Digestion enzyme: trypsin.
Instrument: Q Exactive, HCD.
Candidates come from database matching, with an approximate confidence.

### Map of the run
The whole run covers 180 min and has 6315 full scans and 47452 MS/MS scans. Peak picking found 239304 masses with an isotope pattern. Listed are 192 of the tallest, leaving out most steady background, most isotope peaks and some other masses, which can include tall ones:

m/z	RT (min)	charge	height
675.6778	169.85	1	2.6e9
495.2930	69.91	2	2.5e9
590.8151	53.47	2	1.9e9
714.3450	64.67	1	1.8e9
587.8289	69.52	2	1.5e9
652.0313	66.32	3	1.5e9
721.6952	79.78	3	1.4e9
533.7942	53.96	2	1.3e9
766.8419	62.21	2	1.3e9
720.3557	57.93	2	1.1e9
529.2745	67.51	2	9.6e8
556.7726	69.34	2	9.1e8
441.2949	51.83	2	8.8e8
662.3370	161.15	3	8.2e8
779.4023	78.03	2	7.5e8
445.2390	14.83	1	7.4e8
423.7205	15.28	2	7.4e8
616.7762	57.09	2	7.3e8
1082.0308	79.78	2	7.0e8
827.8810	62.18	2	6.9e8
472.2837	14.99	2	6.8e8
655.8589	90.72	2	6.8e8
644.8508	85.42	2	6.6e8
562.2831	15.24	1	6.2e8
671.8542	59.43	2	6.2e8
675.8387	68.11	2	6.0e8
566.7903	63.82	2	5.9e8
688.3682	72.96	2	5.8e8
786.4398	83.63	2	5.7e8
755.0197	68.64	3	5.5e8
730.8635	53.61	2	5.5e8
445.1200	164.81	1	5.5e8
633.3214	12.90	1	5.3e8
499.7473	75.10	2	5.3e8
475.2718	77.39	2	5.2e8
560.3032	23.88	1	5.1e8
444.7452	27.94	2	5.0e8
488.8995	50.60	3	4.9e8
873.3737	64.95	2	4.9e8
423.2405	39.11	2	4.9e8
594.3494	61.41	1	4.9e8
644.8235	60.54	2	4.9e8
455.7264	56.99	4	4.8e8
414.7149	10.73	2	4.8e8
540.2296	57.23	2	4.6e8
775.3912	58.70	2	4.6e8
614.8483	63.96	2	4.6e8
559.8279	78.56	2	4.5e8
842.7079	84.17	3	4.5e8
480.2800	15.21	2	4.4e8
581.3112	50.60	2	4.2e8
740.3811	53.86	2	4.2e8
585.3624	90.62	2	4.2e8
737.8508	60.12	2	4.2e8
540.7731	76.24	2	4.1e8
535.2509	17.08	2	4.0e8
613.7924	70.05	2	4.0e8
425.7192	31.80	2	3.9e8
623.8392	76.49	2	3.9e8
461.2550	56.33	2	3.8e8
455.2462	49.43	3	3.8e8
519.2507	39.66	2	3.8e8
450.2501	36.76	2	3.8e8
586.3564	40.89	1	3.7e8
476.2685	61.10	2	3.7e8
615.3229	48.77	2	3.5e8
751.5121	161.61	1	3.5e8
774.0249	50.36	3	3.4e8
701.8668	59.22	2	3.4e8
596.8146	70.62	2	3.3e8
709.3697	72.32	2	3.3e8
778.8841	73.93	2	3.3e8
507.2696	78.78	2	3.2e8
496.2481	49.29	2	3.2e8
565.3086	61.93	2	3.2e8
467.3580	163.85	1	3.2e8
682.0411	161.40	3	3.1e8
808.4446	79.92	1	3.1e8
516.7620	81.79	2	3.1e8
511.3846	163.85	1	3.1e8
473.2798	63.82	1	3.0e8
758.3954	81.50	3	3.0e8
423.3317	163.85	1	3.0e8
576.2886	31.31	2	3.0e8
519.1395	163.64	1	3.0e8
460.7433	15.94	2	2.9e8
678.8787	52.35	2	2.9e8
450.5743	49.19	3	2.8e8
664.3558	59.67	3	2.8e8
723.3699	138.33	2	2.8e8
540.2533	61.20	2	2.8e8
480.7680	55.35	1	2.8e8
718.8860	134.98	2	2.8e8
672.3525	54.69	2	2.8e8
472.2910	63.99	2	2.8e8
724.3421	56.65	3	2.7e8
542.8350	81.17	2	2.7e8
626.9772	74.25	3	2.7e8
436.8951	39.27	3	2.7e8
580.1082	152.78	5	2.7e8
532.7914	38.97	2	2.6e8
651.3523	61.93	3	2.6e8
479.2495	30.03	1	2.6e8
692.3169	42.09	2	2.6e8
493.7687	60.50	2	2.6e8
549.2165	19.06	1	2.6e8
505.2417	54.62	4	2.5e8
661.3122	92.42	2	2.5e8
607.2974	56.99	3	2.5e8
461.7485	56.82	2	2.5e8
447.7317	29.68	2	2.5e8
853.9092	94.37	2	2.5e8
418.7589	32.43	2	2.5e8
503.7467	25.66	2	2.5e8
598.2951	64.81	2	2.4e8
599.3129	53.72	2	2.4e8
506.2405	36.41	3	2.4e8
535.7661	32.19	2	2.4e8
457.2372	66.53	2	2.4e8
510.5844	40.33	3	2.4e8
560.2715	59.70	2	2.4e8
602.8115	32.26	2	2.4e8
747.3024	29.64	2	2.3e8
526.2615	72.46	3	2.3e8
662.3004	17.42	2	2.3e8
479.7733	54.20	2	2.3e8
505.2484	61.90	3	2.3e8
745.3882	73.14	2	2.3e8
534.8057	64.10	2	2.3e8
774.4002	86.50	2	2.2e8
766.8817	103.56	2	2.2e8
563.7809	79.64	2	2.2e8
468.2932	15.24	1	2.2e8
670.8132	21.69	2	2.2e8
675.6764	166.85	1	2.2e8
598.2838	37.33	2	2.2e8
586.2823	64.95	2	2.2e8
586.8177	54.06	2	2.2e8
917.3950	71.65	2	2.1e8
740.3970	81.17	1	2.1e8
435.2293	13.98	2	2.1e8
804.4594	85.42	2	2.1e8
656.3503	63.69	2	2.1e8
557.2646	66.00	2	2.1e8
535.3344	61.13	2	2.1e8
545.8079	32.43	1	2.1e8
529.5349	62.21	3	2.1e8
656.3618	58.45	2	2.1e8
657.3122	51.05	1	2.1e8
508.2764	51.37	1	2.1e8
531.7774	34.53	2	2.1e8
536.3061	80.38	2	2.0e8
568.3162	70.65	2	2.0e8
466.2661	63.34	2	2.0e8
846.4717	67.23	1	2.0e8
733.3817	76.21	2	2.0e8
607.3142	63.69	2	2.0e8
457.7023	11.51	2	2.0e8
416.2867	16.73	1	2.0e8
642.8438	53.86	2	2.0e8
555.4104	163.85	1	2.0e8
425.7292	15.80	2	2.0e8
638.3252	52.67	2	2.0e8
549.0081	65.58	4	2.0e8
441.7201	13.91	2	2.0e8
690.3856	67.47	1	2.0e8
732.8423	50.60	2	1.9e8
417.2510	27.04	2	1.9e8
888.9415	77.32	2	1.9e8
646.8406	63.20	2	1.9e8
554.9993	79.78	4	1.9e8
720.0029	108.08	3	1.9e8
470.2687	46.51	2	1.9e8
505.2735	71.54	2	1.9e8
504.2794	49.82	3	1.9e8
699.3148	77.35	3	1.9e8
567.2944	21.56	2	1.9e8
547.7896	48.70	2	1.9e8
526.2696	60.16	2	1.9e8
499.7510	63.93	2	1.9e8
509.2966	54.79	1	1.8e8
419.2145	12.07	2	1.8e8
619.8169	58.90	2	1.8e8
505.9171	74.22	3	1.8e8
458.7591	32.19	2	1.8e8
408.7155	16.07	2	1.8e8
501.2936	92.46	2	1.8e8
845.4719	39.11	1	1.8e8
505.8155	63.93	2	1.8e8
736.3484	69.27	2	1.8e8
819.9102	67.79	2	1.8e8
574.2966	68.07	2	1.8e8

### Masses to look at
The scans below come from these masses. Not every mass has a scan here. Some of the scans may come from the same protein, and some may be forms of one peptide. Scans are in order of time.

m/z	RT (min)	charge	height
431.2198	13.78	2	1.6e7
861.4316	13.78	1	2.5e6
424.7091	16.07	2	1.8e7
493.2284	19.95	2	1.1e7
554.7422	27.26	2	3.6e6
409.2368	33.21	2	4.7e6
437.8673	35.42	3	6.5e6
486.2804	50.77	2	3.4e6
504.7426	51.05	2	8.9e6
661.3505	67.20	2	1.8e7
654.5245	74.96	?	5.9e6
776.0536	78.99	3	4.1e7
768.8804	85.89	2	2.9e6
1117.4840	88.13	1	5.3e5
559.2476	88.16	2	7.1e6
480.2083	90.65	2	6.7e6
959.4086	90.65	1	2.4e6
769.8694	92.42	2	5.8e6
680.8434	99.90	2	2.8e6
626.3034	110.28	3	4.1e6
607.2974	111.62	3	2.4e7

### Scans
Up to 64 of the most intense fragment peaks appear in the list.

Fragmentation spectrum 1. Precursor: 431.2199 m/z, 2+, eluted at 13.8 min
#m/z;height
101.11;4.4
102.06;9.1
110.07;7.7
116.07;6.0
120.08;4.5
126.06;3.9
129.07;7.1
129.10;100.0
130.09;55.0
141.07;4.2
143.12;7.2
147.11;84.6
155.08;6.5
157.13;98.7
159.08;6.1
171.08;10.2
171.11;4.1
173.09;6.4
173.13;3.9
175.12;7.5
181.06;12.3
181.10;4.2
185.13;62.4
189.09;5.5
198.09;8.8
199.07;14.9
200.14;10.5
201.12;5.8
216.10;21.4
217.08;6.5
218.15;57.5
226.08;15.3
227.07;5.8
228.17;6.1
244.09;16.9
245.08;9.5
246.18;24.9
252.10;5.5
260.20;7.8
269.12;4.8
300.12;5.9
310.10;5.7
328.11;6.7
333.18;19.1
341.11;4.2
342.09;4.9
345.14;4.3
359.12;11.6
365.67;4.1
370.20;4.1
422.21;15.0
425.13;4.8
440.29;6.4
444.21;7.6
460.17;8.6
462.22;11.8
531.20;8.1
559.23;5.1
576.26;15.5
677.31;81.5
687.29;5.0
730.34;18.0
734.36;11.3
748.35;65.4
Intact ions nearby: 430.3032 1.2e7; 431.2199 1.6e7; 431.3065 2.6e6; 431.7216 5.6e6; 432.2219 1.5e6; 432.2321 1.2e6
Proposed sequence: IATNEDAK
Reliability: confident, 99%
Next best: none found
Explained peaks: immonium K = 101.11 | immonium E = 102.06 | y1-H2O = 129.10 | y1-NH3 = 130.09 | y1 = 147.11 | int AT-H2O = 155.08 | a2 = 157.13 | int AT = 173.09 | b2 = 185.13 | int TN-H2O = 198.09 | y2-H2O = 200.14 | y2-NH3 = 201.12 | int TN = 216.10 | int ED-CO = 217.08 | y2 = 218.15 | int NE-H2O = 226.08 | int ED-H2O = 227.07 | int NE = 244.09 | int ED = 245.08 | y3 = 333.18 | int NED-H2O = 341.11 | int TNE = 345.14 | int NED = 359.12 | y7-H2O(2+) = 365.67 | precursor-H2O(2+) = 422.21 | y4-H2O = 444.21 | int TNED = 460.17 | y4 = 462.22 | y5-NH3 = 559.23 | y5 = 576.26 | y6 = 677.31 | y7-H2O = 730.34 | y7 = 748.35

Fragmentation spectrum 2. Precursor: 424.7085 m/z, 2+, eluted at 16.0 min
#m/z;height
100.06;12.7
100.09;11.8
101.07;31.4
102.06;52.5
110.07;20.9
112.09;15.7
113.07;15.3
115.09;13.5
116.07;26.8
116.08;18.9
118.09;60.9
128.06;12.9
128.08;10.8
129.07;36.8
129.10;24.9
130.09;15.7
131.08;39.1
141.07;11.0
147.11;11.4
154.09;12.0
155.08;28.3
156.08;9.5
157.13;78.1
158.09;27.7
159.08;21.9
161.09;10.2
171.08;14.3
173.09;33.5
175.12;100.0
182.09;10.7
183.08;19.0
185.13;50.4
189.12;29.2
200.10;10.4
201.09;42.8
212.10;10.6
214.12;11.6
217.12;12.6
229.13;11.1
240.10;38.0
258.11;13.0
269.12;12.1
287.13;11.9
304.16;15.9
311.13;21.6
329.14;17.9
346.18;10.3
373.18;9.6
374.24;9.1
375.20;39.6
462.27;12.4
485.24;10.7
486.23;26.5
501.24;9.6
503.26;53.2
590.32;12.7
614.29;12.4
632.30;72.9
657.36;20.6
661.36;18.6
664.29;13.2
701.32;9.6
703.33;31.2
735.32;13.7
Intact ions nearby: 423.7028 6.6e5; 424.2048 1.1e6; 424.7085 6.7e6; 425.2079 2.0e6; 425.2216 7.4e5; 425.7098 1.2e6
Proposed sequence: LAETSGDR
Reliability: possible, 40%
Next best: something unlisted [possible, 60%]
Explained peaks: immonium E = 102.06 | immonium R-NH3 = 112.09 | a2 = 157.13 | y1-NH3 = 158.09 | y1 = 175.12 | b2 = 185.13 | y6 = 664.29 | y7 = 735.32

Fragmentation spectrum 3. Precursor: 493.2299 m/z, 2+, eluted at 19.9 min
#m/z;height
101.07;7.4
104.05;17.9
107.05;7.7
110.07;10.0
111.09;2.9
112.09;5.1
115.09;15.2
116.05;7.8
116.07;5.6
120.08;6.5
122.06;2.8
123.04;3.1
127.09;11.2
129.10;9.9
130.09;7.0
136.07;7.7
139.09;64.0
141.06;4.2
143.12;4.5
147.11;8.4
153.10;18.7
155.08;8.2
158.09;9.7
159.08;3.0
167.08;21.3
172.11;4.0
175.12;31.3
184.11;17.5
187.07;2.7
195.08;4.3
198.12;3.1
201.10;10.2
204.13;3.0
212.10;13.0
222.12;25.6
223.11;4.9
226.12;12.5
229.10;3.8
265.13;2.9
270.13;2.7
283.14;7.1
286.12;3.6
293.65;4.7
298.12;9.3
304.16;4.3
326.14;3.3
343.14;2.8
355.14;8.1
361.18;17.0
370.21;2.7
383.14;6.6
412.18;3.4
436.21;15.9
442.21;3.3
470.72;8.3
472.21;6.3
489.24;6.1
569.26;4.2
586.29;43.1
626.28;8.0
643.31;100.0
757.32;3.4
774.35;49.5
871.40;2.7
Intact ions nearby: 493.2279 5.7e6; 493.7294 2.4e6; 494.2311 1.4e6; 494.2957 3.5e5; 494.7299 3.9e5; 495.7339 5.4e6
Proposed sequence: NPAEDHFR
Reliability: likely, 70%
Next best: something unlisted [unlikely, 30%]
Explained peaks: immonium H = 110.07 | immonium R-NH3 = 112.09 | immonium F = 120.08 | y1-NH3 = 158.09 | y1 = 175.12 | a2 = 184.11 | b2-NH3 = 195.08 | b2 = 212.10 | b3-H2O = 265.13 | b3 = 283.14 | b4 = 412.18 | y7(2+) = 436.21 | y6-NH3 = 757.32 | y6 = 774.35 | y7 = 871.40

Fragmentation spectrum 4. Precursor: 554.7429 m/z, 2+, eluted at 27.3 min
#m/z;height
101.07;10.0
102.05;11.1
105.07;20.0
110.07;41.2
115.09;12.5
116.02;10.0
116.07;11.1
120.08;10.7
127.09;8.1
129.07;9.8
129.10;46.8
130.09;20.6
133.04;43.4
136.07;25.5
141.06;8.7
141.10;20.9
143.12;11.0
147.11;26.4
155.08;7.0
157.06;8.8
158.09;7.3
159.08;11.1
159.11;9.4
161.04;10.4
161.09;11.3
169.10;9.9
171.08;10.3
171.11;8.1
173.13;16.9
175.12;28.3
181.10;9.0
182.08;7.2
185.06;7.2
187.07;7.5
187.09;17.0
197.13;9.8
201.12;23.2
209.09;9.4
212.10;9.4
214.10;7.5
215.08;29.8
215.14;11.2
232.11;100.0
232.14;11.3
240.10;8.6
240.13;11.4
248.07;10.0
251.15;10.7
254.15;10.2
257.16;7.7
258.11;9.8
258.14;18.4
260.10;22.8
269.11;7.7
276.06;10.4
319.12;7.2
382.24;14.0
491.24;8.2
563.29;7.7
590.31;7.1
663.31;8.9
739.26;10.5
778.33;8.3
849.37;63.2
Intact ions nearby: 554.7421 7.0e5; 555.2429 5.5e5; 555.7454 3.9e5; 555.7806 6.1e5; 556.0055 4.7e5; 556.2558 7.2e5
Proposed sequence: VC[+57.0215]WDC[+57.0215]RGR
Reliability: unlikely, 35%
Next best: QEQC[+57.0215]MREK [unlikely, 5%]; something unlisted [possible, 60%]
Explained peaks under the best match: immonium C(cam) = 133.04 | y1-NH3 = 158.09 | y1 = 175.12 | a2 = 232.11 | y2 = 232.14 | b2 = 260.10 | y6 = 849.37

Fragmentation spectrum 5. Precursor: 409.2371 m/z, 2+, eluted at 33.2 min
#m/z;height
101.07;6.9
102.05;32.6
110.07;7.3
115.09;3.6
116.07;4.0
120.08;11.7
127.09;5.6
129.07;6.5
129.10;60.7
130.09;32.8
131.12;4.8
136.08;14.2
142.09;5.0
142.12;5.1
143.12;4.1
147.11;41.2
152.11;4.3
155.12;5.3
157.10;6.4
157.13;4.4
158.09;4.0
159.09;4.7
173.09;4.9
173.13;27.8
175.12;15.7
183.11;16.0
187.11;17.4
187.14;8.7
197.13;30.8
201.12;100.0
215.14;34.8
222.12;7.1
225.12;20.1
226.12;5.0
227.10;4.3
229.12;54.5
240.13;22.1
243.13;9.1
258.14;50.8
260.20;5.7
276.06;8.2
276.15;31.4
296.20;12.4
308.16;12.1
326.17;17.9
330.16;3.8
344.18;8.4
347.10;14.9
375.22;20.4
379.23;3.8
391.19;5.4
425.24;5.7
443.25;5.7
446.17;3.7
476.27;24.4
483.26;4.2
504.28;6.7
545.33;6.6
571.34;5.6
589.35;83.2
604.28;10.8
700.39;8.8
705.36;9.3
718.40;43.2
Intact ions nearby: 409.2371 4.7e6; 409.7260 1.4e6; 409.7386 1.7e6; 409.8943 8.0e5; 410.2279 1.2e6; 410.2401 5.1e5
Proposed sequence: VELTVEK
Reliability: possible, 50%
Next best: VEITVEK [possible, 50%]
Explained peaks under the best match: immonium E = 102.05 | y1-H2O = 129.10 | y1-NH3 = 130.09 | y1 = 147.11 | int LT-CO = 187.14 | int LT-H2O = 197.13 | a2 = 201.12 | int LT = 215.14 | int EL-H2O = 225.12 | b2 = 229.12 | int EL = 243.13 | y2-H2O = 258.14 | y2 = 276.15 | int ELT-H2O = 326.17 | int TVE = 330.16 | int ELT = 344.18 | y3 = 375.22 | b4-H2O = 425.24 | b4 = 443.25 | y4 = 476.27 | y5-H2O = 571.34 | y5 = 589.35 | y6-H2O = 700.39 | y6 = 718.40

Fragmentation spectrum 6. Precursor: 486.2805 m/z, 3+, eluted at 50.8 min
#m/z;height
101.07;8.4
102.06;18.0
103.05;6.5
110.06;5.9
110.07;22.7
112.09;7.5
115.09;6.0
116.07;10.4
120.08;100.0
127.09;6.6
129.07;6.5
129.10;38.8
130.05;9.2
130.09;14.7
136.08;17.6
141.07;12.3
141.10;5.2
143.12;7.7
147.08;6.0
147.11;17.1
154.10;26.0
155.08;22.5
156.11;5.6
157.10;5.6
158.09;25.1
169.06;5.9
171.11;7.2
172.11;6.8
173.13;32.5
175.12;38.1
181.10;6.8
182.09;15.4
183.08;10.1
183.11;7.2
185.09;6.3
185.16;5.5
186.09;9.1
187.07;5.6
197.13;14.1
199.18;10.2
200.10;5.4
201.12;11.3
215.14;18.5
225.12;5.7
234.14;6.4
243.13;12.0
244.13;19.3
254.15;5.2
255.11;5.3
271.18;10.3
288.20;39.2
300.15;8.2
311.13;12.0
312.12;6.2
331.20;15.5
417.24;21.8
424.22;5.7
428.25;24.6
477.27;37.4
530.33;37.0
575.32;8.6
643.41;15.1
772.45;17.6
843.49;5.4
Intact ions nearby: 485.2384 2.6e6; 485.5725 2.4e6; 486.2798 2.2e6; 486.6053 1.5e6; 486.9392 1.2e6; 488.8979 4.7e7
Proposed sequence: KEVAEKELELLR
Reliability: probable, 85%
Next best: something unlisted [unlikely, 15%]
Explained peaks: immonium E = 102.06 | immonium R-NH3 = 112.09 | y1-NH3 = 158.09 | y1 = 175.12 | y2-NH3 = 271.18 | y2 = 288.20 | int EVA = 300.15 | b4 = 428.25 | y4 = 530.33 | y5 = 643.41 | y6 = 772.45

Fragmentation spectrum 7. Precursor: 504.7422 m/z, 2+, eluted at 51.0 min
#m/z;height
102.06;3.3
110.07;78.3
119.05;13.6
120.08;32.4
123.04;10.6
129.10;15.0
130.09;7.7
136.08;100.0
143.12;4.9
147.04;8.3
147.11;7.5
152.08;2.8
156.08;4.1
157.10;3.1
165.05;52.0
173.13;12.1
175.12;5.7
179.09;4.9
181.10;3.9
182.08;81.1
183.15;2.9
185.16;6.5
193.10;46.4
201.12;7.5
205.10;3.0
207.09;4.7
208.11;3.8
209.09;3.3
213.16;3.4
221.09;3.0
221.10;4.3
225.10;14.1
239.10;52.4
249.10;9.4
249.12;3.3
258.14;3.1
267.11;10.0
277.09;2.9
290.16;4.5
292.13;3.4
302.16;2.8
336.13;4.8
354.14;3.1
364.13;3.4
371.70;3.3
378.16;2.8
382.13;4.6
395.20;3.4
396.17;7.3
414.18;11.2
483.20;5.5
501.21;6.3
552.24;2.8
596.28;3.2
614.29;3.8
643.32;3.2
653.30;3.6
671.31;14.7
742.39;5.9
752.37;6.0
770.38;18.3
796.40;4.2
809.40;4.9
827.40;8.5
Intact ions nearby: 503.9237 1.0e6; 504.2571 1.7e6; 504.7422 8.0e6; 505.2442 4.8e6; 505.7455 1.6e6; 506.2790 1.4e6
Proposed sequence: FEHSLGVGY
Reliability: confident, 99%
Next best: none found
Explained peaks: immonium E = 102.06 | immonium H = 110.07 | immonium F = 120.08 | int GV-CO = 129.10 | immonium Y = 136.08 | int GV = 157.10 | int SL-CO = 173.13 | y1 = 182.08 | int SL = 201.12 | int HS-H2O = 207.09 | y2-H2O = 221.09 | int HS = 225.10 | y2 = 239.10 | int EH-H2O = 249.10 | a2 = 249.12 | int SLG = 258.14 | int EH = 267.11 | int EHS-H2O = 336.13 | int EHS = 354.14 | int HSLG = 395.20 | b3-H2O = 396.17 | b3 = 414.18 | b4-H2O = 483.20 | b4 = 501.21 | b5-H2O = 596.28 | b5 = 614.29 | a6 = 643.32 | b6-H2O = 653.30 | b6 = 671.31 | a7 = 742.39 | b7-H2O = 752.37 | b7 = 770.38 | b8-H2O = 809.40 | b8 = 827.40

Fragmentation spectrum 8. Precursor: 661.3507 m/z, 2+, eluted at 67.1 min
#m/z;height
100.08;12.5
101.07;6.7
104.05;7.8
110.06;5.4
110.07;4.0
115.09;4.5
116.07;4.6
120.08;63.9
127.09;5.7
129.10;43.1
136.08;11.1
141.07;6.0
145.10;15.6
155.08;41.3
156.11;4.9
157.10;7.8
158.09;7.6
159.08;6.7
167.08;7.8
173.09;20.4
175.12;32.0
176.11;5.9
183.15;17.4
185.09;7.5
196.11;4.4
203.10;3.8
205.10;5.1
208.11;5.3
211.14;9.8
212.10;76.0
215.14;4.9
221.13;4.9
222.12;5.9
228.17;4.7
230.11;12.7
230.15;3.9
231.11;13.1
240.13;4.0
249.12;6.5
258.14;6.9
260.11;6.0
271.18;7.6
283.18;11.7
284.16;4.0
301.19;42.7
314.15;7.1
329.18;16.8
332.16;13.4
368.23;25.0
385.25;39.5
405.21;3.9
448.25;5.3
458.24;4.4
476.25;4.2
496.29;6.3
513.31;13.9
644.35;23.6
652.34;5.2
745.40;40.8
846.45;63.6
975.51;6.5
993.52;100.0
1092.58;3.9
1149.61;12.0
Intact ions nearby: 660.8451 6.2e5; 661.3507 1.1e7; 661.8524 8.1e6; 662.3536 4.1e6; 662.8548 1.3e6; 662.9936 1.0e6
Proposed sequence: ATGVFTTMQPLR
Reliability: confident, 99%
Next best: none found
Explained peaks: immonium Q = 101.07 | immonium M = 104.05 | immonium F = 120.08 | int GV-CO = 129.10 | int TG-H2O = 141.07 | a2 = 145.10 | b2-H2O = 155.08 | int GV = 157.10 | y1-NH3 = 158.09 | int TG = 159.08 | b2 = 173.09 | y1 = 175.12 | int PL-CO = 183.15 | int TT-H2O = 185.09 | int TT = 203.10 | int PL = 211.14 | b3-H2O = 212.10 | int FT-CO = 221.13 | b3 = 230.11 | int FT-H2O = 231.11 | int TGV-H2O = 240.13 | int FT = 249.12 | int TGV = 258.14 | int MQ = 260.11 | y2-NH3 = 271.18 | a4 = 301.19 | b4 = 329.18 | y3-NH3 = 368.23 | y3 = 385.25 | int TGVF = 405.21 | a5 = 448.25 | b5-H2O = 458.24 | b5 = 476.25 | y4-NH3 = 496.29 | y4 = 513.31 | y5 = 644.35 | precursor-H2O(2+) = 652.34 | y6 = 745.40 | y7 = 846.45 | y8-H2O = 975.51 | y8 = 993.52 | y9 = 1092.58 | y10 = 1149.61

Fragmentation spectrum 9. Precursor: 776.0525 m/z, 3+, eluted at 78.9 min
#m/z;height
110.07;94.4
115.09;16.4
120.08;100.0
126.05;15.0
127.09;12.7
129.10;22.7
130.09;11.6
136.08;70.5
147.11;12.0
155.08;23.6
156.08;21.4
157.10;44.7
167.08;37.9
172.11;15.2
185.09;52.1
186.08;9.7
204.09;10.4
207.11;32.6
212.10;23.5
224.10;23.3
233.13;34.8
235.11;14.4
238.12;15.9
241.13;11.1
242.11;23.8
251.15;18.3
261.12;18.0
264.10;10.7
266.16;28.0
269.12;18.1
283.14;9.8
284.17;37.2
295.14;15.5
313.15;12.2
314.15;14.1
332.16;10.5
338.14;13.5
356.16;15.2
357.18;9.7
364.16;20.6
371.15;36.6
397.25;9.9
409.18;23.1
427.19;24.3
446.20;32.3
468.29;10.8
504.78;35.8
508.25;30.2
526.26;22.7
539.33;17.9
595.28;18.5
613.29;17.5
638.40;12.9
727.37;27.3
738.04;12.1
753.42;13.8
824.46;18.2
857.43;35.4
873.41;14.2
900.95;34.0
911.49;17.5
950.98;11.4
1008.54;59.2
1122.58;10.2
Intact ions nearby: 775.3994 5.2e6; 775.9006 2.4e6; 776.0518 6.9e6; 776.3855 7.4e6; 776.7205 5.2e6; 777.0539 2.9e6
Proposed sequence: GGPGSAVSPYPSFNVSS[-18.0106]DVAALHK
Reliability: possible, 45%
Next best: GGPGSAVSPYPSFNVS[-18.0106]SDVAALHK [possible, 45%]; something unlisted [unlikely, 10%]
Explained peaks under the best match: immonium H = 110.07 | immonium F = 120.08 | int GP-CO = 127.09 | y1-H2O = 129.10 | y1-NH3 = 130.09 | immonium Y = 136.08 | y1 = 147.11 | int GP = 155.08 | int SP-CO = 157.10 | int SP-H2O = 167.08 | int SP = 185.09 | int SF-CO = 207.11 | b3 = 212.10 | int PGS-H2O = 224.10 | int PY-CO = 233.13 | int SF = 235.11 | a4 = 241.13 | int PGS = 242.11 | int LH = 251.15 | int PY = 261.12 | y2-H2O = 266.16 | b4 = 269.12 | y2 = 284.17 | int PGSA = 313.15 | int PSF-H2O = 314.15 | int PSF = 332.16 | b5-H2O = 338.14 | b5 = 356.16 | int DVAA = 357.18 | int VSS[-18.0106]D = 371.15 | y3 = 397.25 | b6-H2O = 409.18 | b6 = 427.19 | int PSFN = 446.20 | y4 = 468.29 | y10(2+) = 504.78 | b7-H2O = 508.25 | b7 = 526.26 | y5 = 539.33 | b8-H2O = 595.28 | b8 = 613.29 | y6 = 638.40 | y14(2+) = 727.37 | y22(3+) = 738.04 | y7 = 753.42 | y16(2+) = 857.43 | b10 = 873.41 | y17(2+) = 900.95 | y10 = 1008.54 | y11 = 1122.58

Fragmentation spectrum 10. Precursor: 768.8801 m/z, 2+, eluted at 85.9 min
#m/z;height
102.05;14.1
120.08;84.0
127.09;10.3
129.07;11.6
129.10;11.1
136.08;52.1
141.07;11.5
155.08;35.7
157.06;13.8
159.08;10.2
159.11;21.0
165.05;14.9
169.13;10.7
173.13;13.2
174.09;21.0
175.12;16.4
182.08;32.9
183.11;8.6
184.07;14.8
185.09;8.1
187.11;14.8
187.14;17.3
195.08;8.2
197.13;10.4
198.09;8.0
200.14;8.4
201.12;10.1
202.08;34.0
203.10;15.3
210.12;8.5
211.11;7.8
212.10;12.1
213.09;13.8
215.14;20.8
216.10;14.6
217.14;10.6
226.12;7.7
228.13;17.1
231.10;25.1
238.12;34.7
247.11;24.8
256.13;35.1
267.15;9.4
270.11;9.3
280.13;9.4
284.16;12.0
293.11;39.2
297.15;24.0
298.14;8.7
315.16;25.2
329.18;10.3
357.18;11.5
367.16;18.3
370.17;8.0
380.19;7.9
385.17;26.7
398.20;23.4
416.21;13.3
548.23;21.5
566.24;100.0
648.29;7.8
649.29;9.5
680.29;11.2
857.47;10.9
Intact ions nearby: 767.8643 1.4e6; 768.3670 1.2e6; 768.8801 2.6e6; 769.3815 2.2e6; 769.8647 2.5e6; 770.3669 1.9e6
Proposed sequence: NSITLTNLNPGTEY
Reliability: probable, 90%
Next best: none found
Explained peaks: immonium E = 102.05 | immonium Y = 136.08 | a2 = 174.09 | y1 = 182.08 | b2-H2O = 184.07 | b2 = 202.08 | int PGT-H2O = 238.12 | int PGT = 256.13 | y2-H2O = 293.11 | b3-H2O = 297.15 | b3-NH3 = 298.14 | b3 = 315.16 | int LTN = 329.18 | int NPGT = 370.17 | int PGTE = 385.17 | b4-H2O = 398.20 | b4 = 416.21 | y5-H2O = 548.23 | y5 = 566.24 | y6 = 680.29 | b8 = 857.47

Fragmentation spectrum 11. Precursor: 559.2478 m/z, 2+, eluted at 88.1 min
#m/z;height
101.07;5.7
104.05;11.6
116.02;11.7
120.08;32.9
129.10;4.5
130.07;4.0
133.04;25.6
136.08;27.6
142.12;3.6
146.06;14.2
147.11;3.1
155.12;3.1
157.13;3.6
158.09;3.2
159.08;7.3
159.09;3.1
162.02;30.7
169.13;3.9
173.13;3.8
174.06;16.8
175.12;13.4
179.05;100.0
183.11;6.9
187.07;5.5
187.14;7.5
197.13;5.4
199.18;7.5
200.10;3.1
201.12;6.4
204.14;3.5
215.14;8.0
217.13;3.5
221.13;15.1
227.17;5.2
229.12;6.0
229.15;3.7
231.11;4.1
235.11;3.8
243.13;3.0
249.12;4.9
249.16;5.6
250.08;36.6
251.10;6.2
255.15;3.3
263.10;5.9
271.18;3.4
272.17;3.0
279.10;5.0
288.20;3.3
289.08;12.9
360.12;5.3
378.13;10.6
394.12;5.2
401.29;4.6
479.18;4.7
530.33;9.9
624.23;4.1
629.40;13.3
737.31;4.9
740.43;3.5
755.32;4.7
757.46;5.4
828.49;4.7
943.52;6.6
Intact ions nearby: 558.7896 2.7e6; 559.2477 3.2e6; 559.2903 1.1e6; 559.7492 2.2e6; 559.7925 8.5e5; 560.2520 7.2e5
Proposed sequence: ITFDDYIAC[+57.0215]
Reliability: confident, 98%
Next best: none found
Explained peaks: immonium F = 120.08 | immonium C(cam) = 133.04 | immonium Y = 136.08 | y1 = 179.05 | a2 = 187.14 | b2-H2O = 197.13 | b2 = 215.14 | y2 = 250.08 | int FDD = 378.13 | int DDY = 394.12 | int TFDD = 479.18 | b6-H2O = 737.31 | b6 = 755.32

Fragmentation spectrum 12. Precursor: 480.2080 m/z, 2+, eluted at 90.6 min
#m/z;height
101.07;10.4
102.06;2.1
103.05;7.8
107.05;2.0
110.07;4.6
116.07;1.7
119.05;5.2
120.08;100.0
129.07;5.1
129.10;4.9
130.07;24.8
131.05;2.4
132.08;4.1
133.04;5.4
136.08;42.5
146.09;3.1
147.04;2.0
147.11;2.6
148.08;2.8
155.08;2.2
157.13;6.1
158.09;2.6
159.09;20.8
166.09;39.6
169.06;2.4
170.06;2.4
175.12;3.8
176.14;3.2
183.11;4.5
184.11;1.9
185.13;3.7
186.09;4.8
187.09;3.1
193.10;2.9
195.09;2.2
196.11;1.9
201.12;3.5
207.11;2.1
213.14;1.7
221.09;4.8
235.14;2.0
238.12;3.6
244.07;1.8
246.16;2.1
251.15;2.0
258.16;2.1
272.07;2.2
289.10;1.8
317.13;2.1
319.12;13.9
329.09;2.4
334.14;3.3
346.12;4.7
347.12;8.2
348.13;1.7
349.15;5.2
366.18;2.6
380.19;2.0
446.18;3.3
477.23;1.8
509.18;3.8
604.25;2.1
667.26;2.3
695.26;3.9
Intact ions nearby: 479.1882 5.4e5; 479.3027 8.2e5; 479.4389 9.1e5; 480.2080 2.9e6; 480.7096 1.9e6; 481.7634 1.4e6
Proposed sequence: YGQC[+57.0215]WVF
Reliability: probable, 90%
Next best: none found
Explained peaks: immonium Q = 101.07 | immonium F = 120.08 | immonium C(cam) = 133.04 | immonium Y = 136.08 | y1-H2O = 148.08 | int GQ-CO = 158.09 | immonium W = 159.09 | y1 = 166.09 | int GQ = 186.09 | a2 = 193.10 | b2 = 221.09 | int QC[+57.0215] = 289.10 | int C[+57.0215]W-CO = 319.12 | int GQC[+57.0215] = 346.12 | int C[+57.0215]W = 347.12 | b3 = 349.15 | int C[+57.0215]WV = 446.18 | b4 = 509.18 | a5 = 667.26 | b5 = 695.26

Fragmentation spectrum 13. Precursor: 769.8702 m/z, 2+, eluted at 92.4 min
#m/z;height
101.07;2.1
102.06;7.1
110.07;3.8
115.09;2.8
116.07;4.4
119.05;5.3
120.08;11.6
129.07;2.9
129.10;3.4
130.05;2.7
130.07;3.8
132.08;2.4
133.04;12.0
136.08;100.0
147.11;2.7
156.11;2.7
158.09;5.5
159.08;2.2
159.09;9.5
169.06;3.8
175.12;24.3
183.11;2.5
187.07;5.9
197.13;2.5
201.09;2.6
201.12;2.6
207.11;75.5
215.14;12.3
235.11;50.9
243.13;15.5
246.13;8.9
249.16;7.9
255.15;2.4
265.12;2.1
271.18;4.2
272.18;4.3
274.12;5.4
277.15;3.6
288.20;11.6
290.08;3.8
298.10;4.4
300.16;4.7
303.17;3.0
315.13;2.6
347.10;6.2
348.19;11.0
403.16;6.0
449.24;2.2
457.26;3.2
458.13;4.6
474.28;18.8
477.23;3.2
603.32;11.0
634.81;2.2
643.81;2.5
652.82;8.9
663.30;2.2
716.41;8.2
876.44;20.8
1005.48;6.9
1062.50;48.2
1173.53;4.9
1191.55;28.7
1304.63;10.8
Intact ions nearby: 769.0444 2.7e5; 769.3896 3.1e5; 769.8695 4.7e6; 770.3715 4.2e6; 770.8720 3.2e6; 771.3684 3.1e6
Proposed sequence: AYLEAEC[+57.0215]VEWLR
Reliability: confident, 99%
Next best: none found
Explained peaks: immonium E = 102.06 | immonium C(cam) = 133.04 | immonium Y = 136.08 | y1-NH3 = 158.09 | immonium W = 159.09 | y1 = 175.12 | int EA = 201.09 | a2 = 207.11 | int LE-CO = 215.14 | b2 = 235.11 | int LE = 243.13 | int YL-CO = 249.16 | y2-NH3 = 271.18 | int YL = 277.15 | y2 = 288.20 | int EC[+57.0215] = 290.08 | b3 = 348.19 | a4 = 449.24 | y3-NH3 = 457.26 | y3 = 474.28 | b4 = 477.23 | y4 = 603.32 | y10-H2O(2+) = 643.81 | y10(2+) = 652.82 | y8 = 1062.50 | y9-H2O = 1173.53 | y9 = 1191.55 | y10 = 1304.63

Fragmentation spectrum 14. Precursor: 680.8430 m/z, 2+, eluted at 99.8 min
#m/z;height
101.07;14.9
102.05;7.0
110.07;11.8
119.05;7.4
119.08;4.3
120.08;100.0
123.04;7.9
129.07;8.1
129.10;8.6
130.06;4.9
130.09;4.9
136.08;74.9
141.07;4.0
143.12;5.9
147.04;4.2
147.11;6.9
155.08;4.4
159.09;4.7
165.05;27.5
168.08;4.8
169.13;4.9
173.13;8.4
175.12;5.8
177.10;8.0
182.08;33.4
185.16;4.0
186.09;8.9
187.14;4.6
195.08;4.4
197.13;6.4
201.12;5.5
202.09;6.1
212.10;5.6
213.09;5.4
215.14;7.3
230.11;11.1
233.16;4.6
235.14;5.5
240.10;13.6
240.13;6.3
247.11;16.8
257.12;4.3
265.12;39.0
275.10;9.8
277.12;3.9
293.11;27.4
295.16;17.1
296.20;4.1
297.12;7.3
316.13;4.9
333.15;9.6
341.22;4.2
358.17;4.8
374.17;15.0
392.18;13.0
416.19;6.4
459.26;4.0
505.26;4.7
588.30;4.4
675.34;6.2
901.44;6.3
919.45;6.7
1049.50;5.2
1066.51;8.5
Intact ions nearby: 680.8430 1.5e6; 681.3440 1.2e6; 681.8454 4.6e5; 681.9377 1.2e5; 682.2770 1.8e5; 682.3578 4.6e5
Proposed sequence: EYVLTQQGFIY
Reliability: confident, 99%
Next best: none found
Explained peaks: immonium Q = 101.07 | a1 = 102.05 | immonium F = 120.08 | immonium Y = 136.08 | y1 = 182.08 | int QG = 186.09 | int LT-CO = 187.14 | int LT-H2O = 197.13 | int TQ-H2O = 212.10 | int LT = 215.14 | int TQ = 230.11 | int QQ = 257.12 | a2 = 265.12 | b2-H2O = 275.10 | b2 = 293.11 | y2 = 295.16 | int QGF = 333.15 | int TQQ = 358.17 | b3-H2O = 374.17 | b3 = 392.18 | b4 = 505.26 | b5-H2O = 588.30 | b8-H2O = 901.44 | b8 = 919.45 | b9 = 1066.51

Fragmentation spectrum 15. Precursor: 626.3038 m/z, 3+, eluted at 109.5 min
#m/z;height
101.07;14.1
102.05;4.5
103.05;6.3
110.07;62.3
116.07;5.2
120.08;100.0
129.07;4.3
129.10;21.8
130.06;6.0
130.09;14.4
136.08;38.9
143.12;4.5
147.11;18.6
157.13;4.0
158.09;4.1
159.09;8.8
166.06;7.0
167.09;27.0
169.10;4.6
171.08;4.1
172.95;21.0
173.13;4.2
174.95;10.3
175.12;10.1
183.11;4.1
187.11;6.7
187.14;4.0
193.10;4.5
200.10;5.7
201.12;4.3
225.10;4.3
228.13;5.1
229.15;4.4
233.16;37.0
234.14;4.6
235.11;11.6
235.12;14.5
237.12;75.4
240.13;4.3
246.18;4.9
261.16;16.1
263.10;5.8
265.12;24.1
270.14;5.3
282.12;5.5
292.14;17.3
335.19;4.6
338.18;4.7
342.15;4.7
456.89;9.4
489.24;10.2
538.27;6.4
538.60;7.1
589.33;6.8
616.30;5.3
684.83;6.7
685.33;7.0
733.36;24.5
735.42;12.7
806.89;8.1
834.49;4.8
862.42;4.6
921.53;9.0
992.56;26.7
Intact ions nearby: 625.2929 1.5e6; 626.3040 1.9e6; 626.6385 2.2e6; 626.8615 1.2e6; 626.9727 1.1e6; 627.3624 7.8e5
Proposed sequence: TYFPHFDVSH[+57.0215]GSAQVK
Reliability: unlikely, 35%
Next best: TYFPH[+57.0215]FDVSHGSAQVK [unlikely, 5%]; something unlisted [possible, 60%]
Explained peaks under the best match: immonium Q = 101.07 | immonium H = 110.07 | immonium F = 120.08 | y1-H2O = 129.10 | y1-NH3 = 130.09 | immonium Y = 136.08 | y1 = 147.11 | int VS-H2O = 169.10 | int VS = 187.11 | int AQ = 200.10 | int QV = 228.13 | y2-NH3 = 229.15 | int FD-CO = 235.11 | int PH = 235.12 | a2 = 237.12 | y2 = 246.18 | int FD = 263.10 | b2 = 265.12 | int SH[+57.0215] = 282.12 | y13(3+) = 489.24 | y6 = 589.33 | y11(2+) = 616.30 | y12(2+) = 684.83 | y12(2+)+i = 685.33 | y13(2+) = 733.36 | y14(2+) = 806.89

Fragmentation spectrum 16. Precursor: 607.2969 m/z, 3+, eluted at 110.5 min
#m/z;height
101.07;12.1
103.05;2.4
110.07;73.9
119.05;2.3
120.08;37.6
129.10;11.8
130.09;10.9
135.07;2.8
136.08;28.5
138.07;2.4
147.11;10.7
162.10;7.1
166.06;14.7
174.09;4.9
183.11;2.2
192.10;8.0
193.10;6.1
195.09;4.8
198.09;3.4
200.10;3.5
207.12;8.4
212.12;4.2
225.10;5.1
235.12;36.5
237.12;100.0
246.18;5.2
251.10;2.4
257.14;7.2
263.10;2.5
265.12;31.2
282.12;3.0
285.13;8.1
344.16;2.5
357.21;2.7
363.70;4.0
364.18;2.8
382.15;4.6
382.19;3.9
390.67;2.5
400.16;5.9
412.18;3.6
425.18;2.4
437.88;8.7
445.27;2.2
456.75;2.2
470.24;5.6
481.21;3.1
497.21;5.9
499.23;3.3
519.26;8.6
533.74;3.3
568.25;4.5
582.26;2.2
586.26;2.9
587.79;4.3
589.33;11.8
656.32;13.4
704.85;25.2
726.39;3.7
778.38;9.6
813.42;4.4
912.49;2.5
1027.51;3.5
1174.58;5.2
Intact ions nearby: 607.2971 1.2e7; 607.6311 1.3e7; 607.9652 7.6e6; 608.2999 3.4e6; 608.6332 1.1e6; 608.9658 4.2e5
Proposed sequence: TYFPHFDVSHGSAQVK
Reliability: confident, 99%
Next best: none found
Explained peaks: immonium Q = 101.07 | immonium H = 110.07 | immonium F = 120.08 | y1-H2O = 129.10 | y1-NH3 = 130.09 | immonium Y = 136.08 | y1 = 147.11 | int HG = 195.09 | int AQ = 200.10 | int PH-CO = 207.12 | int SH = 225.10 | int PH = 235.12 | a2 = 237.12 | y2 = 246.18 | int HF-CO = 257.14 | int FD = 263.10 | b2 = 265.12 | int SHG = 282.12 | int HF = 285.13 | int GSAQ = 344.16 | y3-NH3 = 357.21 | y7(2+) = 363.70 | int FPH = 382.19 | int HFD = 400.16 | b3 = 412.18 | y4 = 445.27 | y9(2+) = 456.75 | y13(3+) = 470.24 | int PHFD = 497.21 | int HFDV = 499.23 | y14(3+) = 519.26 | y11(2+) = 587.79 | y6 = 589.33 | y12(2+) = 656.32 | y13(2+) = 704.85 | y7 = 726.39 | y14(2+) = 778.38 | y8 = 813.42 | y9 = 912.49 | y10 = 1027.51 | y11 = 1174.58

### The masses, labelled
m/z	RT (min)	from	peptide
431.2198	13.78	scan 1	IATNEDAK
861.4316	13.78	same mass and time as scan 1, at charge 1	IATNEDAK
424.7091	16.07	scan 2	LAETSGDR (only a guess)
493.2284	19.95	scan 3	NPAEDHFR (uncertain)
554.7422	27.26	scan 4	VC[+57.0215]WDC[+57.0215]RGR (only a guess)
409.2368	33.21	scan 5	VELTVEK (I or L uncertain)
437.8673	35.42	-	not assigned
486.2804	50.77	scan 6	KEVAEKELELLR
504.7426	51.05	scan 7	FEHSLGVGY
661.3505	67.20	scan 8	ATGVFTTMQPLR
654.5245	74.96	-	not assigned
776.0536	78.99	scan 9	GGPGSAVSPYPSFNVSS[-18.0106]DVAALHK (site uncertain)
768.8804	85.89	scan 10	NSITLTNLNPGTEY
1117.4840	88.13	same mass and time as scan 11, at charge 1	ITFDDYIAC[+57.0215]
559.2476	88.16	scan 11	ITFDDYIAC[+57.0215]
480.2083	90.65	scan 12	YGQC[+57.0215]WVF
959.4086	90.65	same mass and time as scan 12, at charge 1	YGQC[+57.0215]WVF
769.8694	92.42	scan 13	AYLEAEC[+57.0215]VEWLR
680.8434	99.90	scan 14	EYVLTQQGFIY
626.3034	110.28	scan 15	TYFPHFDVSH[+57.0215]GSAQVK (only a guess)
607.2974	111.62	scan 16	TYFPHFDVSHGSAQVK